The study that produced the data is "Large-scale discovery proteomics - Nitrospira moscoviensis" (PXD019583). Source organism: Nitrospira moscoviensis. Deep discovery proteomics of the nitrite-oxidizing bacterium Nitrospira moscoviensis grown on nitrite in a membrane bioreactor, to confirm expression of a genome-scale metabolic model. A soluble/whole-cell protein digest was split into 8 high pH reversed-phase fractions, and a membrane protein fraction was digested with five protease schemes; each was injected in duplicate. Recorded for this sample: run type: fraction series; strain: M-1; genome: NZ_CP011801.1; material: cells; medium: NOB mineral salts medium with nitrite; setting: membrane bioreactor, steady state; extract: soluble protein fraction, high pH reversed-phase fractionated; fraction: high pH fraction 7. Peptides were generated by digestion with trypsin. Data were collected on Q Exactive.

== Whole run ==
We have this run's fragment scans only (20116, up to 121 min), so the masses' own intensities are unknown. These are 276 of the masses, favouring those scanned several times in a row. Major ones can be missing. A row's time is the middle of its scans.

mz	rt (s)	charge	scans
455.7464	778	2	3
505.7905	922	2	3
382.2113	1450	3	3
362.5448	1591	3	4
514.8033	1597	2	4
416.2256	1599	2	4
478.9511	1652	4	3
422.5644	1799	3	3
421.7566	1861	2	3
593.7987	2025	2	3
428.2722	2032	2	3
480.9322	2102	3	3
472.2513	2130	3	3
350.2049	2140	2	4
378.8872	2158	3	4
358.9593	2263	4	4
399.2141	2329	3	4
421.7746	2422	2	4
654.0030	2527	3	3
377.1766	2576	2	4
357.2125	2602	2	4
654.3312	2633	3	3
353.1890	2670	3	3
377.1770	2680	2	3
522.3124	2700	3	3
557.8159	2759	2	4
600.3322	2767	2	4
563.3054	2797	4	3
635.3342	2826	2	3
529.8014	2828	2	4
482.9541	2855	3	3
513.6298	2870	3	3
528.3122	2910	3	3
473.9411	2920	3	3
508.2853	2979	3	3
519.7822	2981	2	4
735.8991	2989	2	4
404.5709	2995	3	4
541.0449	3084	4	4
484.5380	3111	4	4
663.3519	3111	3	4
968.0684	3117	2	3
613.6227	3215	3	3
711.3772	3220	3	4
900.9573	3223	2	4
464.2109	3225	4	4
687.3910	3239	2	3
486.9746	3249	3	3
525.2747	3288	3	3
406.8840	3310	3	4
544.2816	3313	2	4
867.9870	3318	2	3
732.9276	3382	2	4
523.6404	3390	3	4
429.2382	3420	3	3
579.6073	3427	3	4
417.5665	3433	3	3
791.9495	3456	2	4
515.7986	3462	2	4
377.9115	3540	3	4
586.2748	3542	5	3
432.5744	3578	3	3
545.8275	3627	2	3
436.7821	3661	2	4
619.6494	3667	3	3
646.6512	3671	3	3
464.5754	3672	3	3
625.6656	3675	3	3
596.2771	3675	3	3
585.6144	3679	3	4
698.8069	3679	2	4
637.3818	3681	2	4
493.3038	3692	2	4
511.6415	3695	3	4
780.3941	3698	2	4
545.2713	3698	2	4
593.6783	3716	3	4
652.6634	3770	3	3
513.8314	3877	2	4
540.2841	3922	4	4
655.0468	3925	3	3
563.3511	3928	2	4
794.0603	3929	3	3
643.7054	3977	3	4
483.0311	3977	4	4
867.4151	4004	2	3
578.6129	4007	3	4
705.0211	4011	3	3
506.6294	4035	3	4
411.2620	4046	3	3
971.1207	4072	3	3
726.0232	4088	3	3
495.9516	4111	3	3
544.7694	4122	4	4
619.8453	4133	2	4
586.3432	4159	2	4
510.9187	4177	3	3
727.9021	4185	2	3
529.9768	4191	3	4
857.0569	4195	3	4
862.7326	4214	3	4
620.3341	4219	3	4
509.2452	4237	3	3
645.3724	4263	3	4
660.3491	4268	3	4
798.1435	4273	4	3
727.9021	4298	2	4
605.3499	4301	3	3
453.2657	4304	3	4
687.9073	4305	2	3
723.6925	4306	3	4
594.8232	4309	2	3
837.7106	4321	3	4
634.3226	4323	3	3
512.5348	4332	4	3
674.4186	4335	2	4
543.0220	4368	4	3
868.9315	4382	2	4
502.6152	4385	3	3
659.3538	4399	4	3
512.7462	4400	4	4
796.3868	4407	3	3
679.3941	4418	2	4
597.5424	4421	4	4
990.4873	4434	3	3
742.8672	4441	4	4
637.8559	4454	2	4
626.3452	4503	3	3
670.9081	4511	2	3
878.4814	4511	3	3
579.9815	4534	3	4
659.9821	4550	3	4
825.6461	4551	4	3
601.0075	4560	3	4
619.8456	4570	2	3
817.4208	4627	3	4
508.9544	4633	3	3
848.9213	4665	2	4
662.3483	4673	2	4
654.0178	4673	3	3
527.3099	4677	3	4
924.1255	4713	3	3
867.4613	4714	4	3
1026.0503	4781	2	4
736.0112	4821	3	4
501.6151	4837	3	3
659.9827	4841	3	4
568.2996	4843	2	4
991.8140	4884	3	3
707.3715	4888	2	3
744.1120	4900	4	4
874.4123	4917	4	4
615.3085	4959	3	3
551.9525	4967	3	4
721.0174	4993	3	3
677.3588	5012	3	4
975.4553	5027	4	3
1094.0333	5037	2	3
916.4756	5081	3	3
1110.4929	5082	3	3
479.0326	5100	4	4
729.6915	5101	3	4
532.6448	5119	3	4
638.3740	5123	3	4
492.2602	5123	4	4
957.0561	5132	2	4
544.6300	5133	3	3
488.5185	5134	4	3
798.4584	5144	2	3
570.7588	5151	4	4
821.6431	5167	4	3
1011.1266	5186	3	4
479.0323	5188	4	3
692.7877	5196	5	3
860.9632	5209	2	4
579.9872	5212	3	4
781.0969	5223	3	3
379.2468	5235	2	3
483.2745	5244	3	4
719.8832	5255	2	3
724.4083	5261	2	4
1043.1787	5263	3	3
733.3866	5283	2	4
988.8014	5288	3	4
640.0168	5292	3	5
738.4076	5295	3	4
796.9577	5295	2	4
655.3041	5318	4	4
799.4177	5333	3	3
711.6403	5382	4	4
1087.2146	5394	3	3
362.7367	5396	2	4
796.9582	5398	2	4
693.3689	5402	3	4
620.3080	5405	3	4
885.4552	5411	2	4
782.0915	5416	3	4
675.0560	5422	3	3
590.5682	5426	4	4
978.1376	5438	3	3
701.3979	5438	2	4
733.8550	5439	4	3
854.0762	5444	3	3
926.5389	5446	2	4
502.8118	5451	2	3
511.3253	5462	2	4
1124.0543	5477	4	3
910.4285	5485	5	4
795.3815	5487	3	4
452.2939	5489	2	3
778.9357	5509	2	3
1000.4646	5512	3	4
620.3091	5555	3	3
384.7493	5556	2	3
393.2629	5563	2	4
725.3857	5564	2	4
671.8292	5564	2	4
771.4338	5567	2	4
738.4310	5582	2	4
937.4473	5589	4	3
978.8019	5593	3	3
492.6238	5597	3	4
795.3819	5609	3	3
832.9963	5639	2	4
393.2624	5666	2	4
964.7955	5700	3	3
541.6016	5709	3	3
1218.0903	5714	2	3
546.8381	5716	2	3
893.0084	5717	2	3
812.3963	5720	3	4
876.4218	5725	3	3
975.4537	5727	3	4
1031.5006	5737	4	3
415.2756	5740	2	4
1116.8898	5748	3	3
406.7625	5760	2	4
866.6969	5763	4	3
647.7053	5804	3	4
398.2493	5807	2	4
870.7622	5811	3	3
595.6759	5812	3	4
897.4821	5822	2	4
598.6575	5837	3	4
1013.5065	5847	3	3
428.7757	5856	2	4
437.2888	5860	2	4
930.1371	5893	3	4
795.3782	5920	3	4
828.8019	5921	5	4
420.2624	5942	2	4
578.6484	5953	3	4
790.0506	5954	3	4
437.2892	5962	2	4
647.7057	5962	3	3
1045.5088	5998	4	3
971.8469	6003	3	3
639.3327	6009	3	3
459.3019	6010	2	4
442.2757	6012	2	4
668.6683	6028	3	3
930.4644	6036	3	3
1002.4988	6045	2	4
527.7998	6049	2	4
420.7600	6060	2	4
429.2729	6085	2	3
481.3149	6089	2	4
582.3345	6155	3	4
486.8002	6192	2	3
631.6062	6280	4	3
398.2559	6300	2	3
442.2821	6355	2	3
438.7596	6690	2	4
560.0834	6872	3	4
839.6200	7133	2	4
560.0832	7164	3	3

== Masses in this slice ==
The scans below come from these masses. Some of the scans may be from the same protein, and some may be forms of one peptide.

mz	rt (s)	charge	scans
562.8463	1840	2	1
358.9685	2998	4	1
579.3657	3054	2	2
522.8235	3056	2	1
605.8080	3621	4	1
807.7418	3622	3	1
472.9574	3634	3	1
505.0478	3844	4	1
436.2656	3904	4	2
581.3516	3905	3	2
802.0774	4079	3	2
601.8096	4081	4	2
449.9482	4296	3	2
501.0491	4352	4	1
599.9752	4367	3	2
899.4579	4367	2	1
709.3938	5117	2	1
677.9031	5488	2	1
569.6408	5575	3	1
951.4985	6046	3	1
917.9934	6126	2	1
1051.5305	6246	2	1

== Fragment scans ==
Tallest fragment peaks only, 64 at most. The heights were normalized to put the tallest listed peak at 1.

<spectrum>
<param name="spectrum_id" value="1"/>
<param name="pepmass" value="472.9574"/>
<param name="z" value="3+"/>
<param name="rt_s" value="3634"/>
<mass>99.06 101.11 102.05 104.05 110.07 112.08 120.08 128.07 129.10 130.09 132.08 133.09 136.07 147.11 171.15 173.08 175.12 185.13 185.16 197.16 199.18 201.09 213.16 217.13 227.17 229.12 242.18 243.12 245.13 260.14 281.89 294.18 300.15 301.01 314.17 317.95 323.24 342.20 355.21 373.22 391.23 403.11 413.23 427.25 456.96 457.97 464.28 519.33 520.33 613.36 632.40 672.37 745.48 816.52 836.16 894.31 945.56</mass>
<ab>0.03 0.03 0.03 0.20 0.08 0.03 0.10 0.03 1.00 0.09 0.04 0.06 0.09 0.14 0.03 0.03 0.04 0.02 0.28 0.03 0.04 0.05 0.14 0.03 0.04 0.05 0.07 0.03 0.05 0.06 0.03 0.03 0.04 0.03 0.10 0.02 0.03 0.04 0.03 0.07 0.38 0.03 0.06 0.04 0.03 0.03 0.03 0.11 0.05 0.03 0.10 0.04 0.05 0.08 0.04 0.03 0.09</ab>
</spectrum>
Ions assigned:
mz,ion
147.11,y1
294.18,y2
391.23,y3
519.33,y4
632.40,y5
745.48,y6
816.52,y7
945.56,y8
260.14,b2
373.22,b3
672.37,b6
129.10,y1-18
130.09,y1-17
464.28,y8-18^2+
243.12,b2-17
355.21,b3-18
300.15,internal-VEA
314.17,internal-EAI
342.20,internal-LVE
413.23,internal-LVEA
427.25,internal-EAII
101.11,immonium K
102.05,immonium E
104.05,immonium M
120.08,immonium F
Possible identities:
1. MKLVEAIIKPFK (firm, 99%)

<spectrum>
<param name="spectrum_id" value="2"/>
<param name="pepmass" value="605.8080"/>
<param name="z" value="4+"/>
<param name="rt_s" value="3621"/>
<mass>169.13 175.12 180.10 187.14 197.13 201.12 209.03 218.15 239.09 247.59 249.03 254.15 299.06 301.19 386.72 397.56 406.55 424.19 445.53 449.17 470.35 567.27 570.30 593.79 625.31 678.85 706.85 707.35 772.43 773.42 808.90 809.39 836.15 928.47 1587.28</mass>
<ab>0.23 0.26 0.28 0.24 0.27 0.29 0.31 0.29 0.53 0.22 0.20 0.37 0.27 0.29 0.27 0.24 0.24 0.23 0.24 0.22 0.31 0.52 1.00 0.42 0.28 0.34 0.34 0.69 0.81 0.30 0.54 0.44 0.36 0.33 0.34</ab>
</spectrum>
Ions assigned:
mz,ion
218.15,y2
570.30,y6
928.47,y10
678.85,y14^2+
625.31,b5
201.12,y2-17
197.13,b2-64
567.27,b10-18^2+
Possible identities:
1. LM(ox)NLHPDVQSLVESGTISAGHAK (tentative, 60%)

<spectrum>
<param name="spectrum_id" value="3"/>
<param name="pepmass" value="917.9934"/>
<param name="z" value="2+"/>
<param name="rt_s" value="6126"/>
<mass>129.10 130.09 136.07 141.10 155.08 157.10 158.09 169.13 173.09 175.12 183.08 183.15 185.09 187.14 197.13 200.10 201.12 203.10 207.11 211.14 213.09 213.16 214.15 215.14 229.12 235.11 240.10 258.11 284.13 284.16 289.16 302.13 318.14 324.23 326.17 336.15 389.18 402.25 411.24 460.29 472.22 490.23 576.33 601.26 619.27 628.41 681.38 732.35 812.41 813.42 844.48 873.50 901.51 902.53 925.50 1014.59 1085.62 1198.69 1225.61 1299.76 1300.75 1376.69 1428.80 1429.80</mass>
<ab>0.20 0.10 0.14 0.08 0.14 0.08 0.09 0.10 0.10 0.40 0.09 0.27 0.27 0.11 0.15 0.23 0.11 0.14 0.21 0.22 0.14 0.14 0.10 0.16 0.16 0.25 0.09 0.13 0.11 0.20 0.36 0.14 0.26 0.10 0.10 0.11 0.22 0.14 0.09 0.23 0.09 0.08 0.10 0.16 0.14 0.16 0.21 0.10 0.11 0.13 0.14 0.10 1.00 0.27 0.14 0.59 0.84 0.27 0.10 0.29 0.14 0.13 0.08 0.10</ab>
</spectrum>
Ions assigned:
mz,ion
175.12,y1
289.16,y3
402.25,y4
628.41,y6
844.48,y8
901.51,y9
1014.59,y10
1085.62,y11
1299.76,y13
1428.80,y14
235.11,b2
336.15,b3
158.09,y1-17
318.14,b3-18
389.18,b4-18
619.27,b6-18
732.35,b7-18
207.11,a2
155.08,internal-TA-18
173.09,internal-TA
187.14,internal-TI-28
197.13,internal-TI-18
215.14,internal-TI
302.13,internal-TAE
1429.80,y14 M+1
Possible identities:
1. SFTAETIAIGSELLIGGR (firm, 99%)
Likely also present: TTVEQIMSAPILTIEENKTLLDANDLMAQAHVR, charge 4, m/z 917.22; its peaks: b2 203.10, y3 411.24, y6 681.38, y7 812.41, y8 925.50

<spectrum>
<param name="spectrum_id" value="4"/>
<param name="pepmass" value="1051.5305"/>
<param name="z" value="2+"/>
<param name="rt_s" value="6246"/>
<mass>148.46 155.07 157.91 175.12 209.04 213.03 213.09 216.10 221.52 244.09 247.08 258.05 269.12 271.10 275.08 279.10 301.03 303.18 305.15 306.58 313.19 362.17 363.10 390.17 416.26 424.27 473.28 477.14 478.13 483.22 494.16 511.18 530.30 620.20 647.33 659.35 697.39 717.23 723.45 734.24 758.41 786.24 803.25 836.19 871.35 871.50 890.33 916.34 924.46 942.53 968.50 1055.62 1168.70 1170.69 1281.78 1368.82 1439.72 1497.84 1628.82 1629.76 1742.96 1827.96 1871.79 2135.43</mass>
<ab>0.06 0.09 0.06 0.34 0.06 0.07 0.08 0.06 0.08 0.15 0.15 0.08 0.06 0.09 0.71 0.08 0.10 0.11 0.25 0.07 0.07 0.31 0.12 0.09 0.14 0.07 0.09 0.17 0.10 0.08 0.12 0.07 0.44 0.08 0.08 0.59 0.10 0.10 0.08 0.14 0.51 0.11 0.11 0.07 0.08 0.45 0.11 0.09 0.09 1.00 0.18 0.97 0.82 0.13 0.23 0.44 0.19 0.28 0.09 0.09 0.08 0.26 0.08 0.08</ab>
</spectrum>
Ions assigned:
mz,ion
175.12,y1
303.18,y2
416.26,y3
530.30,y4
659.35,y5
758.41,y6
871.50,y7
942.53,y8
1055.62,y9
1168.70,y10
1281.78,y11
1368.82,y12
1497.84,y13
1827.96,y16
275.08,b2
477.14,b4
734.24,b6
258.05,b2-17
803.25,b7-18
916.34,b8-18
247.08,a2
216.10,internal-DQ-28
244.09,internal-DQ
363.10,internal-C(cam)SD
Possible identities:
1. NC(cam)SDQESLLLALVENLQR (firm, 99%)

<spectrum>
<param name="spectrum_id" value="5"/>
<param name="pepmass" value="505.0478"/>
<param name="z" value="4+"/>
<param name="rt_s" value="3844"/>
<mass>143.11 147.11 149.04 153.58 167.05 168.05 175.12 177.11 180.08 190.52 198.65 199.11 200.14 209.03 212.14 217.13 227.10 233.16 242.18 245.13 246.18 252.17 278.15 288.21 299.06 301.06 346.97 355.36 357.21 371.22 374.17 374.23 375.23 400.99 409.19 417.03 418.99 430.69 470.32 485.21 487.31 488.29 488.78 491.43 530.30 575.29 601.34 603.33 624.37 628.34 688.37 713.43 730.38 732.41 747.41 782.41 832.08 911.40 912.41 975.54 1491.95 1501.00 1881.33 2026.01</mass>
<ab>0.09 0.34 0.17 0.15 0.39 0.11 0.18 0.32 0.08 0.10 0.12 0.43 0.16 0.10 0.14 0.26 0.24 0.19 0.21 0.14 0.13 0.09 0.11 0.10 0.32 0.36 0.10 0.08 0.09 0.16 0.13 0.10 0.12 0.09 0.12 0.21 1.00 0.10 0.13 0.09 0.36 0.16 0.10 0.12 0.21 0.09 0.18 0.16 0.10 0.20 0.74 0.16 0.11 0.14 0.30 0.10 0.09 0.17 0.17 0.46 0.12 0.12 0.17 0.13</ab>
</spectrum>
Ions assigned:
mz,ion
147.11,y1
246.18,y2
375.23,y3
603.33,y5
975.54,y8
488.29,b4
688.37,b6
624.37,b16^3+
357.21,y3-18
713.43,y6-18
212.14,b2-64
Possible identities:
1. M(ox)KLVEAIIKPFKLDEVK (good, 90%)

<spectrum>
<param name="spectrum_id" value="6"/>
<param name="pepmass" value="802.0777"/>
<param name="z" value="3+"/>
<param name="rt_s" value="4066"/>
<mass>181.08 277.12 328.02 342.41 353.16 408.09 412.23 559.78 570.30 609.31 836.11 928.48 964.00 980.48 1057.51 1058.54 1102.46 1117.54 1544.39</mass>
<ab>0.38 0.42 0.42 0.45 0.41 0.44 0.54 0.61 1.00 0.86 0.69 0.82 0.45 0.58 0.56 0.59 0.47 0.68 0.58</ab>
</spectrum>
Ions assigned:
mz,ion
412.23,y4
570.30,y6
928.48,y10
1057.51,y11
609.31,b5
1117.54,b10-18
Possible identities:
1. LMNLHPDVQSLVESGTISAGHAK (tentative, 60%)

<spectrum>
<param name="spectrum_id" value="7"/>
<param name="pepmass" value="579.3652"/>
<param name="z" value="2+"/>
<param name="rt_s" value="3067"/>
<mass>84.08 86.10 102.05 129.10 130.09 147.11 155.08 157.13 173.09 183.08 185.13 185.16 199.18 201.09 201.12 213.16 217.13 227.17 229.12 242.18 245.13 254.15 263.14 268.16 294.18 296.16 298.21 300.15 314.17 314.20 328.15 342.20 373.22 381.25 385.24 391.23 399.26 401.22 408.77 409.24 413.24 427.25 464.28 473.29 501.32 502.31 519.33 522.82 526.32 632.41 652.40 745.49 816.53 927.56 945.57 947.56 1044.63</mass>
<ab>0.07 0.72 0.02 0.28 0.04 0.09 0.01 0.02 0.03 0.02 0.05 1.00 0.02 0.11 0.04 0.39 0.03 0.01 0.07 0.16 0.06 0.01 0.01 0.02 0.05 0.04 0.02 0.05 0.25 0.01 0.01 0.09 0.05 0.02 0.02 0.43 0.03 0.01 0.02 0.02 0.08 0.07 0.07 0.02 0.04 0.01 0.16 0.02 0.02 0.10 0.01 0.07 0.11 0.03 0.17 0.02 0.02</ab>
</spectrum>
Compared with scan 1, the neutral mass is about 259.13 Da lighter. Recurring here: scan 1's y1, y2, y3, y4, y5, y6, y7 and y8. Shifted by that mass: scan 1's b6 to 413.24 (b4 here).
Ions assigned:
mz,ion
147.11,y1
294.18,y2
391.23,y3
519.33,y4
632.41,y5
745.49,y6
816.53,y7
408.77,y7^2+
945.57,y8
473.29,y8^2+
522.82,y9^2+
213.16,b2
342.20,b3
413.24,b4
526.32,b5
129.10,y1-18
130.09,y1-17
501.32,y4-18
927.56,y8-18
464.28,y8-18^2+
185.16,a2
314.20,a3
385.24,a4
157.13,internal-AI-28
173.09,internal-EA-28
183.08,internal-EA-18
185.13,internal-AI
199.18,internal-II-28
201.09,internal-EA
201.12,internal-VE-28
217.13,internal-PF-28
227.17,internal-II
229.12,internal-VE
242.18,internal-IK
245.13,internal-PF
296.16,internal-EAI-18
298.21,internal-AII
300.15,internal-VEA
314.17,internal-EAI
427.25,internal-EAII
84.08,immonium K-17
86.10,immonium L/I
102.05,immonium E
Possible identities:
1. LVEAIIKPFK (firm, 99%)

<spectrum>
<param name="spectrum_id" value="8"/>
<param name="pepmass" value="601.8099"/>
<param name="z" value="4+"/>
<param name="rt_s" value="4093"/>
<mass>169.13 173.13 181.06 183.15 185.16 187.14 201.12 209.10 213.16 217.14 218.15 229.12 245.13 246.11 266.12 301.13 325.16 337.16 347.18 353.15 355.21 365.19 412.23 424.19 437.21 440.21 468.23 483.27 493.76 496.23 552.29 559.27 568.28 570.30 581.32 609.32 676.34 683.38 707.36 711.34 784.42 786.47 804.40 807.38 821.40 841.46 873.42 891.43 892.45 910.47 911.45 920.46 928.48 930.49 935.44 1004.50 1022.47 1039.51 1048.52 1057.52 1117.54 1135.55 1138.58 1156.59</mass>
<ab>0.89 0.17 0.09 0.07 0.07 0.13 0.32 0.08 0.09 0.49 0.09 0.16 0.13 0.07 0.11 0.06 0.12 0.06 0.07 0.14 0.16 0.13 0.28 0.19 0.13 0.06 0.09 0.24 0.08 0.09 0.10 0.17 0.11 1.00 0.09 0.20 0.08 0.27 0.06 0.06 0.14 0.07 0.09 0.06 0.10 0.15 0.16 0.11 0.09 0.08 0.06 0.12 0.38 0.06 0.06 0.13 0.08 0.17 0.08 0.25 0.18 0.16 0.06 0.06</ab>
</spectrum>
Ions assigned:
mz,ion
218.15,y2
355.21,y3
412.23,y4
483.27,y5
570.30,y6
683.38,y7
784.42,y8
841.46,y9
928.48,y10
1057.52,y11
1156.59,y12
245.13,b2
609.32,b5
821.40,b7
920.46,b8
1048.52,b9
1135.55,b10
568.28,b10^2+
201.12,y2-17
552.29,y6-18
910.47,y10-18
911.45,y10-17
1039.51,y11-18
1138.58,y12-18
1117.54,b10-18
559.27,b10-18^2+
217.14,a2
581.32,a5
185.16,internal-LV-28
209.10,internal-HA
213.16,internal-LV
229.12,internal-VE
246.11,internal-SGT
266.12,internal-AGH
337.16,internal-AGHA
353.15,internal-SAGH
365.19,internal-NLH
440.21,internal-PDVQ
496.23,internal-MNLH
Possible identities:
1. LMNLHPDVQSLVESGTISAGHAK (firm, 99%)

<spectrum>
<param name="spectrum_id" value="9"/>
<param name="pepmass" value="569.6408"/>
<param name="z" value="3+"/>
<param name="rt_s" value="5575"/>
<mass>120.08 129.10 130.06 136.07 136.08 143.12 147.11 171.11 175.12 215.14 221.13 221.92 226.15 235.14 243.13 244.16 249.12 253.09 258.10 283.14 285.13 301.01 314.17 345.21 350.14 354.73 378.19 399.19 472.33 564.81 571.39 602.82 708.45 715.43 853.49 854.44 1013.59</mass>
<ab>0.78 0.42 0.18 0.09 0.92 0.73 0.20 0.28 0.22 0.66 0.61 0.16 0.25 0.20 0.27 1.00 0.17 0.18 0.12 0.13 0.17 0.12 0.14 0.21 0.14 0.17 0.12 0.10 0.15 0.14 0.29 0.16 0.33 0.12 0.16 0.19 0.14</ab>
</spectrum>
Ions assigned:
mz,ion
147.11,y1
244.16,y2
345.21,y3
853.49,y7
602.82,y10^2+
243.13,b2
378.19,b6^2+
854.44,b7
129.10,y1-18
226.15,y2-18
215.14,a2
221.13,internal-FT-28
249.12,internal-FT
253.09,internal-HD
285.13,internal-FH
314.17,internal-DVV
120.08,immonium F
136.08,immonium Y
Possible identities:
1. LELFHDVVYVFTPK (firm, 99%)

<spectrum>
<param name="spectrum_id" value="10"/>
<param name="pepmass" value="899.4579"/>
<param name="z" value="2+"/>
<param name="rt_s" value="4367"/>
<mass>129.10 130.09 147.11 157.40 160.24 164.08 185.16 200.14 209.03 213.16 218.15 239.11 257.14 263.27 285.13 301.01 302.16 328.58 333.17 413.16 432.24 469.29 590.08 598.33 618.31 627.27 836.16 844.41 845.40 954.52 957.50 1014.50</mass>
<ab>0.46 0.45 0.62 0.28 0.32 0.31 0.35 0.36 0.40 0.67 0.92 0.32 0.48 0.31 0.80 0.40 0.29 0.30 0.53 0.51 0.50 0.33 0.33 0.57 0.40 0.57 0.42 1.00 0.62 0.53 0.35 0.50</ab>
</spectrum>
Ions assigned:
mz,ion
147.11,y1
218.15,y2
333.17,y3
432.24,y4
618.31,y6
844.41,y8
957.50,y9
1014.50,y10
213.16,b2
598.33,b5
954.52,b8
129.10,y1-18
130.09,y1-17
200.14,y2-18
185.16,a2
239.11,internal-HT
257.14,internal-FH-28
285.13,internal-FH
413.16,internal-PEAD
Possible identities:
1. LVFHTWGLPEADVDAK (firm, 99%)

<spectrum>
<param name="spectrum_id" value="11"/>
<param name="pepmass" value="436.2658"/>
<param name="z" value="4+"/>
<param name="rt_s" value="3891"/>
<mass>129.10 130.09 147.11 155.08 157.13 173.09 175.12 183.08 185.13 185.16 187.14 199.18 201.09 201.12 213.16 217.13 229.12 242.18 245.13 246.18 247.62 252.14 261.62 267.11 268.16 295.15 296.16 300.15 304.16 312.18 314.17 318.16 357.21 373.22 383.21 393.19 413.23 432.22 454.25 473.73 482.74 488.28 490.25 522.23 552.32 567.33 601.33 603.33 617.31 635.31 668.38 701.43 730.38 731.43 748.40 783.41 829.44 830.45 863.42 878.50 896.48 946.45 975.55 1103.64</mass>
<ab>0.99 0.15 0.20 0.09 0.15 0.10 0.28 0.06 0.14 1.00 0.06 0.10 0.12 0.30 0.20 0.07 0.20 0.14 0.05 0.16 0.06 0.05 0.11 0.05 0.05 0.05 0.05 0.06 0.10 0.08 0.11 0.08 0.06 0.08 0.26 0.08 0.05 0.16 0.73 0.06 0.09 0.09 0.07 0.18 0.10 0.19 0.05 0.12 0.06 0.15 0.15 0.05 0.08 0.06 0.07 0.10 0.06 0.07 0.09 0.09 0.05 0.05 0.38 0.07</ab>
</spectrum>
Relative to scan 7, the neutral mass is about 584.32 Da heavier. The peaks in common include that scan's b2, b4 and y1. Moved by the same mass: scan 7's y2 to 878.50 (y7 here), y3 to 975.55 (y8 here), y4 to 1103.64 (y9 here).
Ions assigned:
mz,ion
147.11,y1
246.18,y2
490.25,y4
603.33,y5
731.43,y6
878.50,y7
975.55,y8
488.28,y8^2+
1103.64,y9
552.32,y9^2+
213.16,b2
413.23,b4
129.10,y1-18
130.09,y1-17
357.21,y3-18
185.16,a2
296.16,internal-EAI-18
300.15,internal-VEA
314.17,internal-EAI
373.22,internal-KPF
601.33,internal-PFKLD
Possible identities:
1. LVEAIIKPFKLDEVK (firm, 99%)
Likely also present: VLPGTHELLDTLAAHR, charge 4, m/z 436.49; its peaks: y1 175.12, y2 312.18, y3 383.21, y4 454.25, y5 567.33, y6 668.38, y7 783.41

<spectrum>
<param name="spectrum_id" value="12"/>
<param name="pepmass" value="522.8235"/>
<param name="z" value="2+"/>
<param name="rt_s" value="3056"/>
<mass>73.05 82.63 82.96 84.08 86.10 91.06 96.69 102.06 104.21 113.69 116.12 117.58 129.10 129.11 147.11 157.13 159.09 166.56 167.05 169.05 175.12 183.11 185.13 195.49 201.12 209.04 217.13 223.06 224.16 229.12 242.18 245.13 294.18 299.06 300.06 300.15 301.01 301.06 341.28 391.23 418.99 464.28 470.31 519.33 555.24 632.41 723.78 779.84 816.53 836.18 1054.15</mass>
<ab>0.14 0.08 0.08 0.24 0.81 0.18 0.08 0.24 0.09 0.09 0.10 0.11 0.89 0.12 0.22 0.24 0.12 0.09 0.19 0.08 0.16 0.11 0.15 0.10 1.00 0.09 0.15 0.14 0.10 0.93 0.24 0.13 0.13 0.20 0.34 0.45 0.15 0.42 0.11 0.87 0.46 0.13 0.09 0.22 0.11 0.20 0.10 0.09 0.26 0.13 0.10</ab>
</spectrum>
Compared with scan 7, this peptide measures about 113.08 Da lighter. The peaks in common include that scan's y1, y2, y3, y4, y5 and y7. Shifted by that mass: scan 7's b3 to 229.12 (b2 here), b4 to 300.15 (b3 here).
Ions assigned:
mz,ion
147.11,y1
294.18,y2
391.23,y3
519.33,y4
632.41,y5
816.53,y7
229.12,b2
300.15,b3
129.10,y1-18
201.12,a2
157.13,internal-AI-28
185.13,internal-AI
217.13,internal-PF-28
242.18,internal-IK
245.13,internal-PF
84.08,immonium K-17
86.10,immonium L/I
102.06,immonium E
Possible identities:
1. VEAIIKPFK (firm, 99%)

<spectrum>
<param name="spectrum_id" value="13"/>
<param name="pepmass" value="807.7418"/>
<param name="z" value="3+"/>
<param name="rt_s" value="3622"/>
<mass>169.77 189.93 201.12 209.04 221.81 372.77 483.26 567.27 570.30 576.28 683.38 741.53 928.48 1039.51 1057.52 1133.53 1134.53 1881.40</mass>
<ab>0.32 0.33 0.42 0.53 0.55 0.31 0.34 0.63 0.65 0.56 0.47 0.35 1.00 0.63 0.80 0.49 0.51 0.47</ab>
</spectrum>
Ions assigned:
mz,ion
483.26,y5
570.30,y6
683.38,y7
928.48,y10
1057.52,y11
576.28,b10^2+
201.12,y2-17
1039.51,y11-18
1133.53,b10-18
1134.53,b10-17
567.27,b10-18^2+
Possible identities:
1. LM(ox)NLHPDVQSLVESGTISAGHAK with an M+1 precursor (good, 85%)

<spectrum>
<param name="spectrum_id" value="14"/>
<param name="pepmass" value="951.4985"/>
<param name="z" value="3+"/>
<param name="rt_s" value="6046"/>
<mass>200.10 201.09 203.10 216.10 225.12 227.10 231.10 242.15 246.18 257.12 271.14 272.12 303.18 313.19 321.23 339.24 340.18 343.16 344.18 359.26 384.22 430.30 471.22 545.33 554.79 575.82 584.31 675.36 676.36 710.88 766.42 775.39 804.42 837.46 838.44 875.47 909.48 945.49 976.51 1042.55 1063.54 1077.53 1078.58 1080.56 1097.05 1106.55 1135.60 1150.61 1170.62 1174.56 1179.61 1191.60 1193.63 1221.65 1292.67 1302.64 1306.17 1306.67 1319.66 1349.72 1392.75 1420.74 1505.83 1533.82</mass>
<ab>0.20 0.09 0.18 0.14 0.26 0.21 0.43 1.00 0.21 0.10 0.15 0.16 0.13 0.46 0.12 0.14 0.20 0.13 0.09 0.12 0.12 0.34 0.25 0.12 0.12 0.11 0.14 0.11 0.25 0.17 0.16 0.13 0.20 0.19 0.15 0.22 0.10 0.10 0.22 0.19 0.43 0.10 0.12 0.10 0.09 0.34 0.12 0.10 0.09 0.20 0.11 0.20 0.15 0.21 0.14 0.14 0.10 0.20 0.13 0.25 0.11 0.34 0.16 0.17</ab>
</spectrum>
Ions assigned:
mz,ion
246.18,y2
359.26,y3
430.30,y4
545.33,y5
676.36,y6
804.42,y7
875.47,y8
976.51,y9
1063.54,y10
1191.60,y11
1319.66,y12
1170.62,y22^2+
1306.17,y25^2+
242.15,b2
313.19,b3
384.22,b4
584.31,b6
1150.61,b11
575.82,b11^2+
1221.65,b12
1349.72,b13
675.36,b13^2+
1420.74,b14
710.88,b14^2+
1533.82,b15
1174.56,y11-17
1302.64,y12-17
225.12,b2-17
1080.56,b21-17^2+
1392.75,a14
1505.83,a15
945.49,prec-18^3+
200.10,internal-QA
201.09,internal-AE
216.10,internal-QS
257.12,internal-QQ
271.14,internal-QAA
272.12,internal-AAE
343.16,internal-AAEA
1306.67,y25^2+ M+1
Possible identities:
1. LQAAEAPLREAAQALQQSTAQMDALVK (firm, 99%)

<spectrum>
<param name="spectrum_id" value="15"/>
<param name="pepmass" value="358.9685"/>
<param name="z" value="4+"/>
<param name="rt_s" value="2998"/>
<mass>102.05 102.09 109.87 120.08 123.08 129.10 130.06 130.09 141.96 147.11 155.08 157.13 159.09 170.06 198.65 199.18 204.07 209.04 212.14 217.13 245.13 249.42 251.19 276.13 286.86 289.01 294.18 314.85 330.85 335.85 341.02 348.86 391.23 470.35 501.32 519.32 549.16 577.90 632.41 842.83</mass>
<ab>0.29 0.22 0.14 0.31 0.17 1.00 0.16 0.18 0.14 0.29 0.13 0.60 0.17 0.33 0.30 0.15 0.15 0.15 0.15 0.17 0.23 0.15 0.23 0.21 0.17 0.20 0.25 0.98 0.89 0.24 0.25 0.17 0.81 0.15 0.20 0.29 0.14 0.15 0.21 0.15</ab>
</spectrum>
Relative to scan 1, this peptide measures about 15.99 Da heavier. Recurring here: that scan's y1, y2, y3, y4 and y5. Shifted by that mass: that scan's b2 to 276.13.
Ions assigned:
mz,ion
147.11,y1
294.18,y2
391.23,y3
519.32,y4
632.41,y5
276.13,b2
129.10,y1-18
130.09,y1-17
501.32,y4-18
212.14,b2-64
102.05,immonium E
120.08,immonium F
Possible identities:
1. M(ox)KLVEAIIKPFK (firm, 99%)

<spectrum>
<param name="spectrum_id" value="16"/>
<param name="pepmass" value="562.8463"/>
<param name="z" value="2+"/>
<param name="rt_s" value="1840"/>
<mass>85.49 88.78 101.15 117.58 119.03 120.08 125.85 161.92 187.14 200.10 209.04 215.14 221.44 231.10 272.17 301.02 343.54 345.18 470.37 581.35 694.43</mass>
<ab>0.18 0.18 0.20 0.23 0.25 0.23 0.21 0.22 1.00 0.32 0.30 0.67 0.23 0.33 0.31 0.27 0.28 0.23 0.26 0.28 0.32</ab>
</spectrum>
Ions assigned:
mz,ion
272.17,y2
215.14,b2
581.35,y5-17
694.43,y6-17
187.14,a2
Possible identities:
1. TLAQLAVRPR (tentative, 60%)

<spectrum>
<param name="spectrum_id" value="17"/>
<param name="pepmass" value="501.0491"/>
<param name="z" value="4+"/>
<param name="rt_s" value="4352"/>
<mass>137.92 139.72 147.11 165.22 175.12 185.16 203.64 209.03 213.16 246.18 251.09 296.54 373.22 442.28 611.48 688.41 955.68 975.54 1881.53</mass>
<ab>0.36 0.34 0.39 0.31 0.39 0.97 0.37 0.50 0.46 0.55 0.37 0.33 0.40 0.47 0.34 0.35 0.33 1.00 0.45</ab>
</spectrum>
Compared with scan 5, the neutral mass is about 15.99 Da lighter. Shared peaks include scan 5's y1, y2 and y8.
Ions assigned:
mz,ion
147.11,y1
246.18,y2
975.54,y8
373.22,b3
Possible identities:
1. MKLVEAIIKPFKLDEVK (good, 90%)

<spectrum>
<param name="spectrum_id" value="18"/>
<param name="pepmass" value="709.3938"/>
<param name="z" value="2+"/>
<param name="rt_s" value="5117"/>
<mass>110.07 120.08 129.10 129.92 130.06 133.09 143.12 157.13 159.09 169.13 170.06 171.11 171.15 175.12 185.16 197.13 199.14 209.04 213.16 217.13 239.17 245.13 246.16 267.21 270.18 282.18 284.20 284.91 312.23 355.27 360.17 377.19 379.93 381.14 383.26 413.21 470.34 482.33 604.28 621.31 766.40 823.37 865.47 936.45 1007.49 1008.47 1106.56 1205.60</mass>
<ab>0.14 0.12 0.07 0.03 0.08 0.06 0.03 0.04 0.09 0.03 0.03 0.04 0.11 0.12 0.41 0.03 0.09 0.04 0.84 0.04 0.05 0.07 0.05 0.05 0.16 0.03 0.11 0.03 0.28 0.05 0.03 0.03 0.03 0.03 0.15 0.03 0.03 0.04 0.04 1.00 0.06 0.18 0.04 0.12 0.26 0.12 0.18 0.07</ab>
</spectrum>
Ions assigned:
mz,ion
175.12,y1
246.16,y2
377.19,y3
621.31,y5
823.37,y7
936.45,y8
1007.49,y9
1106.56,y10
213.16,b2
312.23,b3
482.33,b5
360.17,y3-17
604.28,y5-17
185.16,a2
143.12,internal-VA-28
171.11,internal-VA
171.15,internal-VV-28
199.14,internal-VV
217.13,internal-PF-28
245.13,internal-PF
270.18,internal-VVA
284.20,internal-VAI
383.26,internal-LVVA
120.08,immonium F
Possible identities:
1. VLVVAISDPFMAR (firm, 99%)

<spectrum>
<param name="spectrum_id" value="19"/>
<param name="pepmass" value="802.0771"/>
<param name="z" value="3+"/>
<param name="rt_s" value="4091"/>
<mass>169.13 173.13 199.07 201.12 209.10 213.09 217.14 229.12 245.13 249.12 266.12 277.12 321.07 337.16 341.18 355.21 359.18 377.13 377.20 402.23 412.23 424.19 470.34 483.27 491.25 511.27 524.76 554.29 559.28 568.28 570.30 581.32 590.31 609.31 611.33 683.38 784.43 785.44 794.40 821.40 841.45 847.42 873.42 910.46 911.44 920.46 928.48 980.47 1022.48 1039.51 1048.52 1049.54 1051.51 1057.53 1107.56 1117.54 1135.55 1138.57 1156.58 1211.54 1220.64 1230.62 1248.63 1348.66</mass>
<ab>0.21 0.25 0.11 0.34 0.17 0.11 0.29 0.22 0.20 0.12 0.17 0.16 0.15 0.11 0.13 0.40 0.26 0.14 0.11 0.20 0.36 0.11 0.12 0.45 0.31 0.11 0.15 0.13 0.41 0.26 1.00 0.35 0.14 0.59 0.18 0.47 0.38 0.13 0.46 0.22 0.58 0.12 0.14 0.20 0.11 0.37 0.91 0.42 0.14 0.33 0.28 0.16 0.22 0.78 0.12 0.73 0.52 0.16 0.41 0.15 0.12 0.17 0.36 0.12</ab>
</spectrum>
Same neutral mass as scan 8, in a different charge state and at about the same time. Shared peaks include scan 8's y5, y6, y7, y8, y9, y10, y11 and y12.
Ions assigned:
mz,ion
355.21,y3
412.23,y4
483.27,y5
570.30,y6
683.38,y7
784.43,y8
841.45,y9
928.48,y10
1057.53,y11
1156.58,y12
245.13,b2
359.18,b3
609.31,b5
920.46,b8
1048.52,b9
524.76,b9^2+
1135.55,b10
568.28,b10^2+
1248.63,b11
201.12,y2-17
910.46,y10-18
911.44,y10-17
1039.51,y11-18
1138.57,y12-18
1117.54,b10-18
559.28,b10-18^2+
1230.62,b11-18
217.14,a2
581.32,a5
1107.56,a10
1220.64,a11
209.10,internal-HA
213.09,internal-PD
229.12,internal-VE
266.12,internal-AGH
337.16,internal-AGHA
Possible identities:
1. LMNLHPDVQSLVESGTISAGHAK (firm, 99%)

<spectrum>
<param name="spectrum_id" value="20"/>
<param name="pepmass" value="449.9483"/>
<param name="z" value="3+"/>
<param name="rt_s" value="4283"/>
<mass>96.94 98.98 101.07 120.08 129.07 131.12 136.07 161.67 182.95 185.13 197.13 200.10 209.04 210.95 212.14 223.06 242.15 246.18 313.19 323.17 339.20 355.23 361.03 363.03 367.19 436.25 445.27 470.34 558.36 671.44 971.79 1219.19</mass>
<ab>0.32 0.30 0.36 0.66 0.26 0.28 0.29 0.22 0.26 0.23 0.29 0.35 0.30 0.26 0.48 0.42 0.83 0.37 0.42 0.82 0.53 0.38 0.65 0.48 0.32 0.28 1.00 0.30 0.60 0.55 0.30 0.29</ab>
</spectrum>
Ions assigned:
mz,ion
246.18,y2
445.27,y4
558.36,y5
671.44,y6
242.15,b2
355.23,b3
313.19,internal-IAQ
323.17,internal-PPQ
339.20,internal-QIP
436.25,internal-QIPP
101.07,immonium Q
Possible identities:
1. LQIPPQLIAQVK (firm, 99%)

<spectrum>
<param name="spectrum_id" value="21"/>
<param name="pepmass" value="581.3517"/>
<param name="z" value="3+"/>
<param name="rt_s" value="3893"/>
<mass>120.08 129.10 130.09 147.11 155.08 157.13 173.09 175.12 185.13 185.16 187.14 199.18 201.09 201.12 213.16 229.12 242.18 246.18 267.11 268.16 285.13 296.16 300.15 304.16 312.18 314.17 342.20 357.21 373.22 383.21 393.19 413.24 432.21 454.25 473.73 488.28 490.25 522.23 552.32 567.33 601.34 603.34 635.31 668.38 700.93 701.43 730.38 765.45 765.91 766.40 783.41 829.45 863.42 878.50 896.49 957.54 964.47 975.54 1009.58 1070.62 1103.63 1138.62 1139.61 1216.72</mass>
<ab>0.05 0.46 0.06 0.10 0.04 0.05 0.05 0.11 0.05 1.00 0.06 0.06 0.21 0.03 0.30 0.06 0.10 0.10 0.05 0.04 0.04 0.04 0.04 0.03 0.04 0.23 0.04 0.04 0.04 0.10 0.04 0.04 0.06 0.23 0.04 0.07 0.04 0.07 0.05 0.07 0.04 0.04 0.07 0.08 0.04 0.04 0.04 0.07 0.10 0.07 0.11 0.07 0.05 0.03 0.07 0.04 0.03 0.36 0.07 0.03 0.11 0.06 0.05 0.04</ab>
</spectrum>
The same neutral mass as scan 11, in a different charge state and at about the same time. Recurring here: that scan's y2, y4, y5, y7, y8, y8^2+, y9 and y9^2+.
Ions assigned:
mz,ion
147.11,y1
246.18,y2
490.25,y4
603.34,y5
878.50,y7
975.54,y8
488.28,y8^2+
1103.63,y9
552.32,y9^2+
1216.72,y10
700.93,y12^2+
765.45,y13^2+
213.16,b2
342.20,b3
413.24,b4
129.10,y1-18
130.09,y1-17
357.21,y3-18
957.54,y8-18
185.16,a2
157.13,internal-AI-28
173.09,internal-EA-28
185.13,internal-AI
201.09,internal-EA
201.12,internal-VE-28
229.12,internal-VE
242.18,internal-IK
296.16,internal-EAI-18
300.15,internal-VEA
314.17,internal-EAI
373.22,internal-KPF
730.38,internal-PFKLDE
120.08,immonium F
701.43,y12^2+ M+1
Possible identities:
1. LVEAIIKPFKLDEVK (firm, 99%)
Likely also present: VLPGTHELLDTLAAHR, charge 3, m/z 581.65; its peaks: y1 175.12, y2 312.18, y3 383.21, y4 454.25, y5 567.33, y6 668.38, y7 783.41, y8 896.49, y9 1009.58, y10 1138.62

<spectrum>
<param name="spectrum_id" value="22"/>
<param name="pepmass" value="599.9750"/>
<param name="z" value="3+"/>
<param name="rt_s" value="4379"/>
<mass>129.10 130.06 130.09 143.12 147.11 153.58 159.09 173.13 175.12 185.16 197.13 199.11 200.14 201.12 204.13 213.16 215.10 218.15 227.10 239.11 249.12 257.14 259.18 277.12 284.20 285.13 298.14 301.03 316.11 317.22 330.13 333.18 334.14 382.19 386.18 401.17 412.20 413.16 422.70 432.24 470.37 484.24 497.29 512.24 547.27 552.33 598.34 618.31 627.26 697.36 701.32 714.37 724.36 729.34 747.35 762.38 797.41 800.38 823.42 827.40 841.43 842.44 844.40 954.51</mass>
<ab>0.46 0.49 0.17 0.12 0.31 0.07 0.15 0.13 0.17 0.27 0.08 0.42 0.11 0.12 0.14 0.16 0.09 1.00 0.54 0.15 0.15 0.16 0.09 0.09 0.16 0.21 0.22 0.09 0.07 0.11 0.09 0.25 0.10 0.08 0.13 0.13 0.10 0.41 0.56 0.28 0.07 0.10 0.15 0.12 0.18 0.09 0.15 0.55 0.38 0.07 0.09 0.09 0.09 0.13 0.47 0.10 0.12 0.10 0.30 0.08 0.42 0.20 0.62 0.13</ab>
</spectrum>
The same neutral mass as scan 10, at another charge and at about the same time. Recurring here: that scan's b5, b8, y1, y2, y3, y4, y6 and y8.
Ions assigned:
mz,ion
147.11,y1
218.15,y2
333.18,y3
432.24,y4
547.27,y5
618.31,y6
747.35,y7
844.40,y8
422.70,y8^2+
213.16,b2
497.29,b4
598.34,b5
841.43,b7
954.51,b8
129.10,y1-18
130.09,y1-17
200.14,y2-18
201.12,y2-17
729.34,y7-18
823.42,b7-18
724.36,b13-18^2+
185.16,a2
199.11,internal-PE-28
215.10,internal-DV
227.10,internal-PE
239.11,internal-HT
257.14,internal-FH-28
285.13,internal-FH
298.14,internal-PEA
316.11,internal-EAD
330.13,internal-DVD
386.18,internal-FHT
401.17,internal-ADVD
413.16,internal-PEAD
627.26,internal-PEADVD
159.09,immonium W
Possible identities:
1. LVFHTWGLPEADVDAK (firm, 99%)

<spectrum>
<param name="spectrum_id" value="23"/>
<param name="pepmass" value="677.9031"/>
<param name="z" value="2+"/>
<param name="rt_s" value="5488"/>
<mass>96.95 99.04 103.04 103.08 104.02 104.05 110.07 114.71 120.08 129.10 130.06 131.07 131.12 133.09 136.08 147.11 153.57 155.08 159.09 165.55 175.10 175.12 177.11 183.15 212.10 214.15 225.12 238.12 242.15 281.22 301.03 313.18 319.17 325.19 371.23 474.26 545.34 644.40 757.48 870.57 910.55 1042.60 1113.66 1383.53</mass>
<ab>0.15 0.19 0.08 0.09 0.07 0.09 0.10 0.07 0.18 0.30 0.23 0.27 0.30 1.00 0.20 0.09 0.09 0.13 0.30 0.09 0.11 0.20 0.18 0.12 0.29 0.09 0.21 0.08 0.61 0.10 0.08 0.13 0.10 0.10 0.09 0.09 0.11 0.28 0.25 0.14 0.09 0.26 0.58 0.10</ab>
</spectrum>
Ions assigned:
mz,ion
175.12,y1
319.17,y3
545.34,y5
644.40,y6
757.48,y7
870.57,y8
1113.66,y11
242.15,b2
313.18,b3
225.12,b2-17
214.15,a2
371.23,internal-LLGS
Possible identities:
1. LQAGDIIVLLGSR (firm, 99%)

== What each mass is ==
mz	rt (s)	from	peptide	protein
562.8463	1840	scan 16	TLAQLAVRPR (uncertain)	Putative Glutathione-regulated potassium-efflux system (A0A0K2GJ47), if the peptide is right
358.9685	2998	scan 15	M(ox)KLVEAIIKPFK	glnB
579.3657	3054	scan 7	LVEAIIKPFK	glnB
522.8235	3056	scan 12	VEAIIKPFK	glnB
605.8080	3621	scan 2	LM(ox)NLHPDVQSLVESGTISAGHAK (uncertain)	parB, if the peptide is right
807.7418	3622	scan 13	LM(ox)NLHPDVQSLVESGTISAGHAK with an M+1 precursor	parB
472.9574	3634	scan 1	MKLVEAIIKPFK	glnB
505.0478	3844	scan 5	M(ox)KLVEAIIKPFKLDEVK	glnB
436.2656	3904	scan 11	LVEAIIKPFKLDEVK	glnB
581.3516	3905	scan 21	LVEAIIKPFKLDEVK	glnB
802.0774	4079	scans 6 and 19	LMNLHPDVQSLVESGTISAGHAK	parB
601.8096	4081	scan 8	LMNLHPDVQSLVESGTISAGHAK	parB
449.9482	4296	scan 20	LQIPPQLIAQVK	Uncharacterized protein (A0A0K2G8J3)
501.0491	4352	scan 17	MKLVEAIIKPFKLDEVK	glnB
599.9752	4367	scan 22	LVFHTWGLPEADVDAK	cinA
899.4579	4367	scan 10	LVFHTWGLPEADVDAK	cinA
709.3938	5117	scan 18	VLVVAISDPFMAR	Putative Glutathione-regulated potassium-efflux system (A0A0K2GJ47)
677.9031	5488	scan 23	LQAGDIIVLLGSR	Putative Glutathione-regulated potassium-efflux system (A0A0K2GJ47)
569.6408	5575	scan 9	LELFHDVVYVFTPK	relA
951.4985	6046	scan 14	LQAAEAPLREAAQALQQSTAQMDALVK	Uncharacterized protein (A0A0K2G8J3)
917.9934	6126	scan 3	SFTAETIAIGSELLIGGR	cinA
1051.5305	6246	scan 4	NC(cam)SDQESLLLALVENLQR	parB

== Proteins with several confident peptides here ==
- Scans 1, 5, 7, 11, 12, 15, 17 and 21: 5 peptides of Nitrogen regulatory protein PII (glnB, A0A0K2G9Q0). These scans cover residues 1-17 of its 112 residues.
- Scans 3, 10 and 22: 2 peptides of CinA-like protein (cinA, A0A0K2GDC1). These scans cover residues 10-27 and 195-210 of its 430 residues.
- Scans 4, 8, 13 and 19: 2 peptides of Chromosomal partitioning protein ParB (parB, A0A0K2G720). These scans cover residues 104-121 and 164-186 of its 282 residues. Scans 2 and 6 may belong here too.
- Scans 14 and 20: 2 peptides of Uncharacterized protein (NITMOv2_0848, A0A0K2G8J3). These scans cover residues 32-58 and 204-215 of its 257 residues.
- Scans 18 and 23: 2 peptides of Putative Glutathione-regulated potassium-efflux system (NITMOv2_4520, A0A0K2GJ47). These scans cover residues 481-493 and 640-652 of its 666 residues. Scan 16 may belong here too.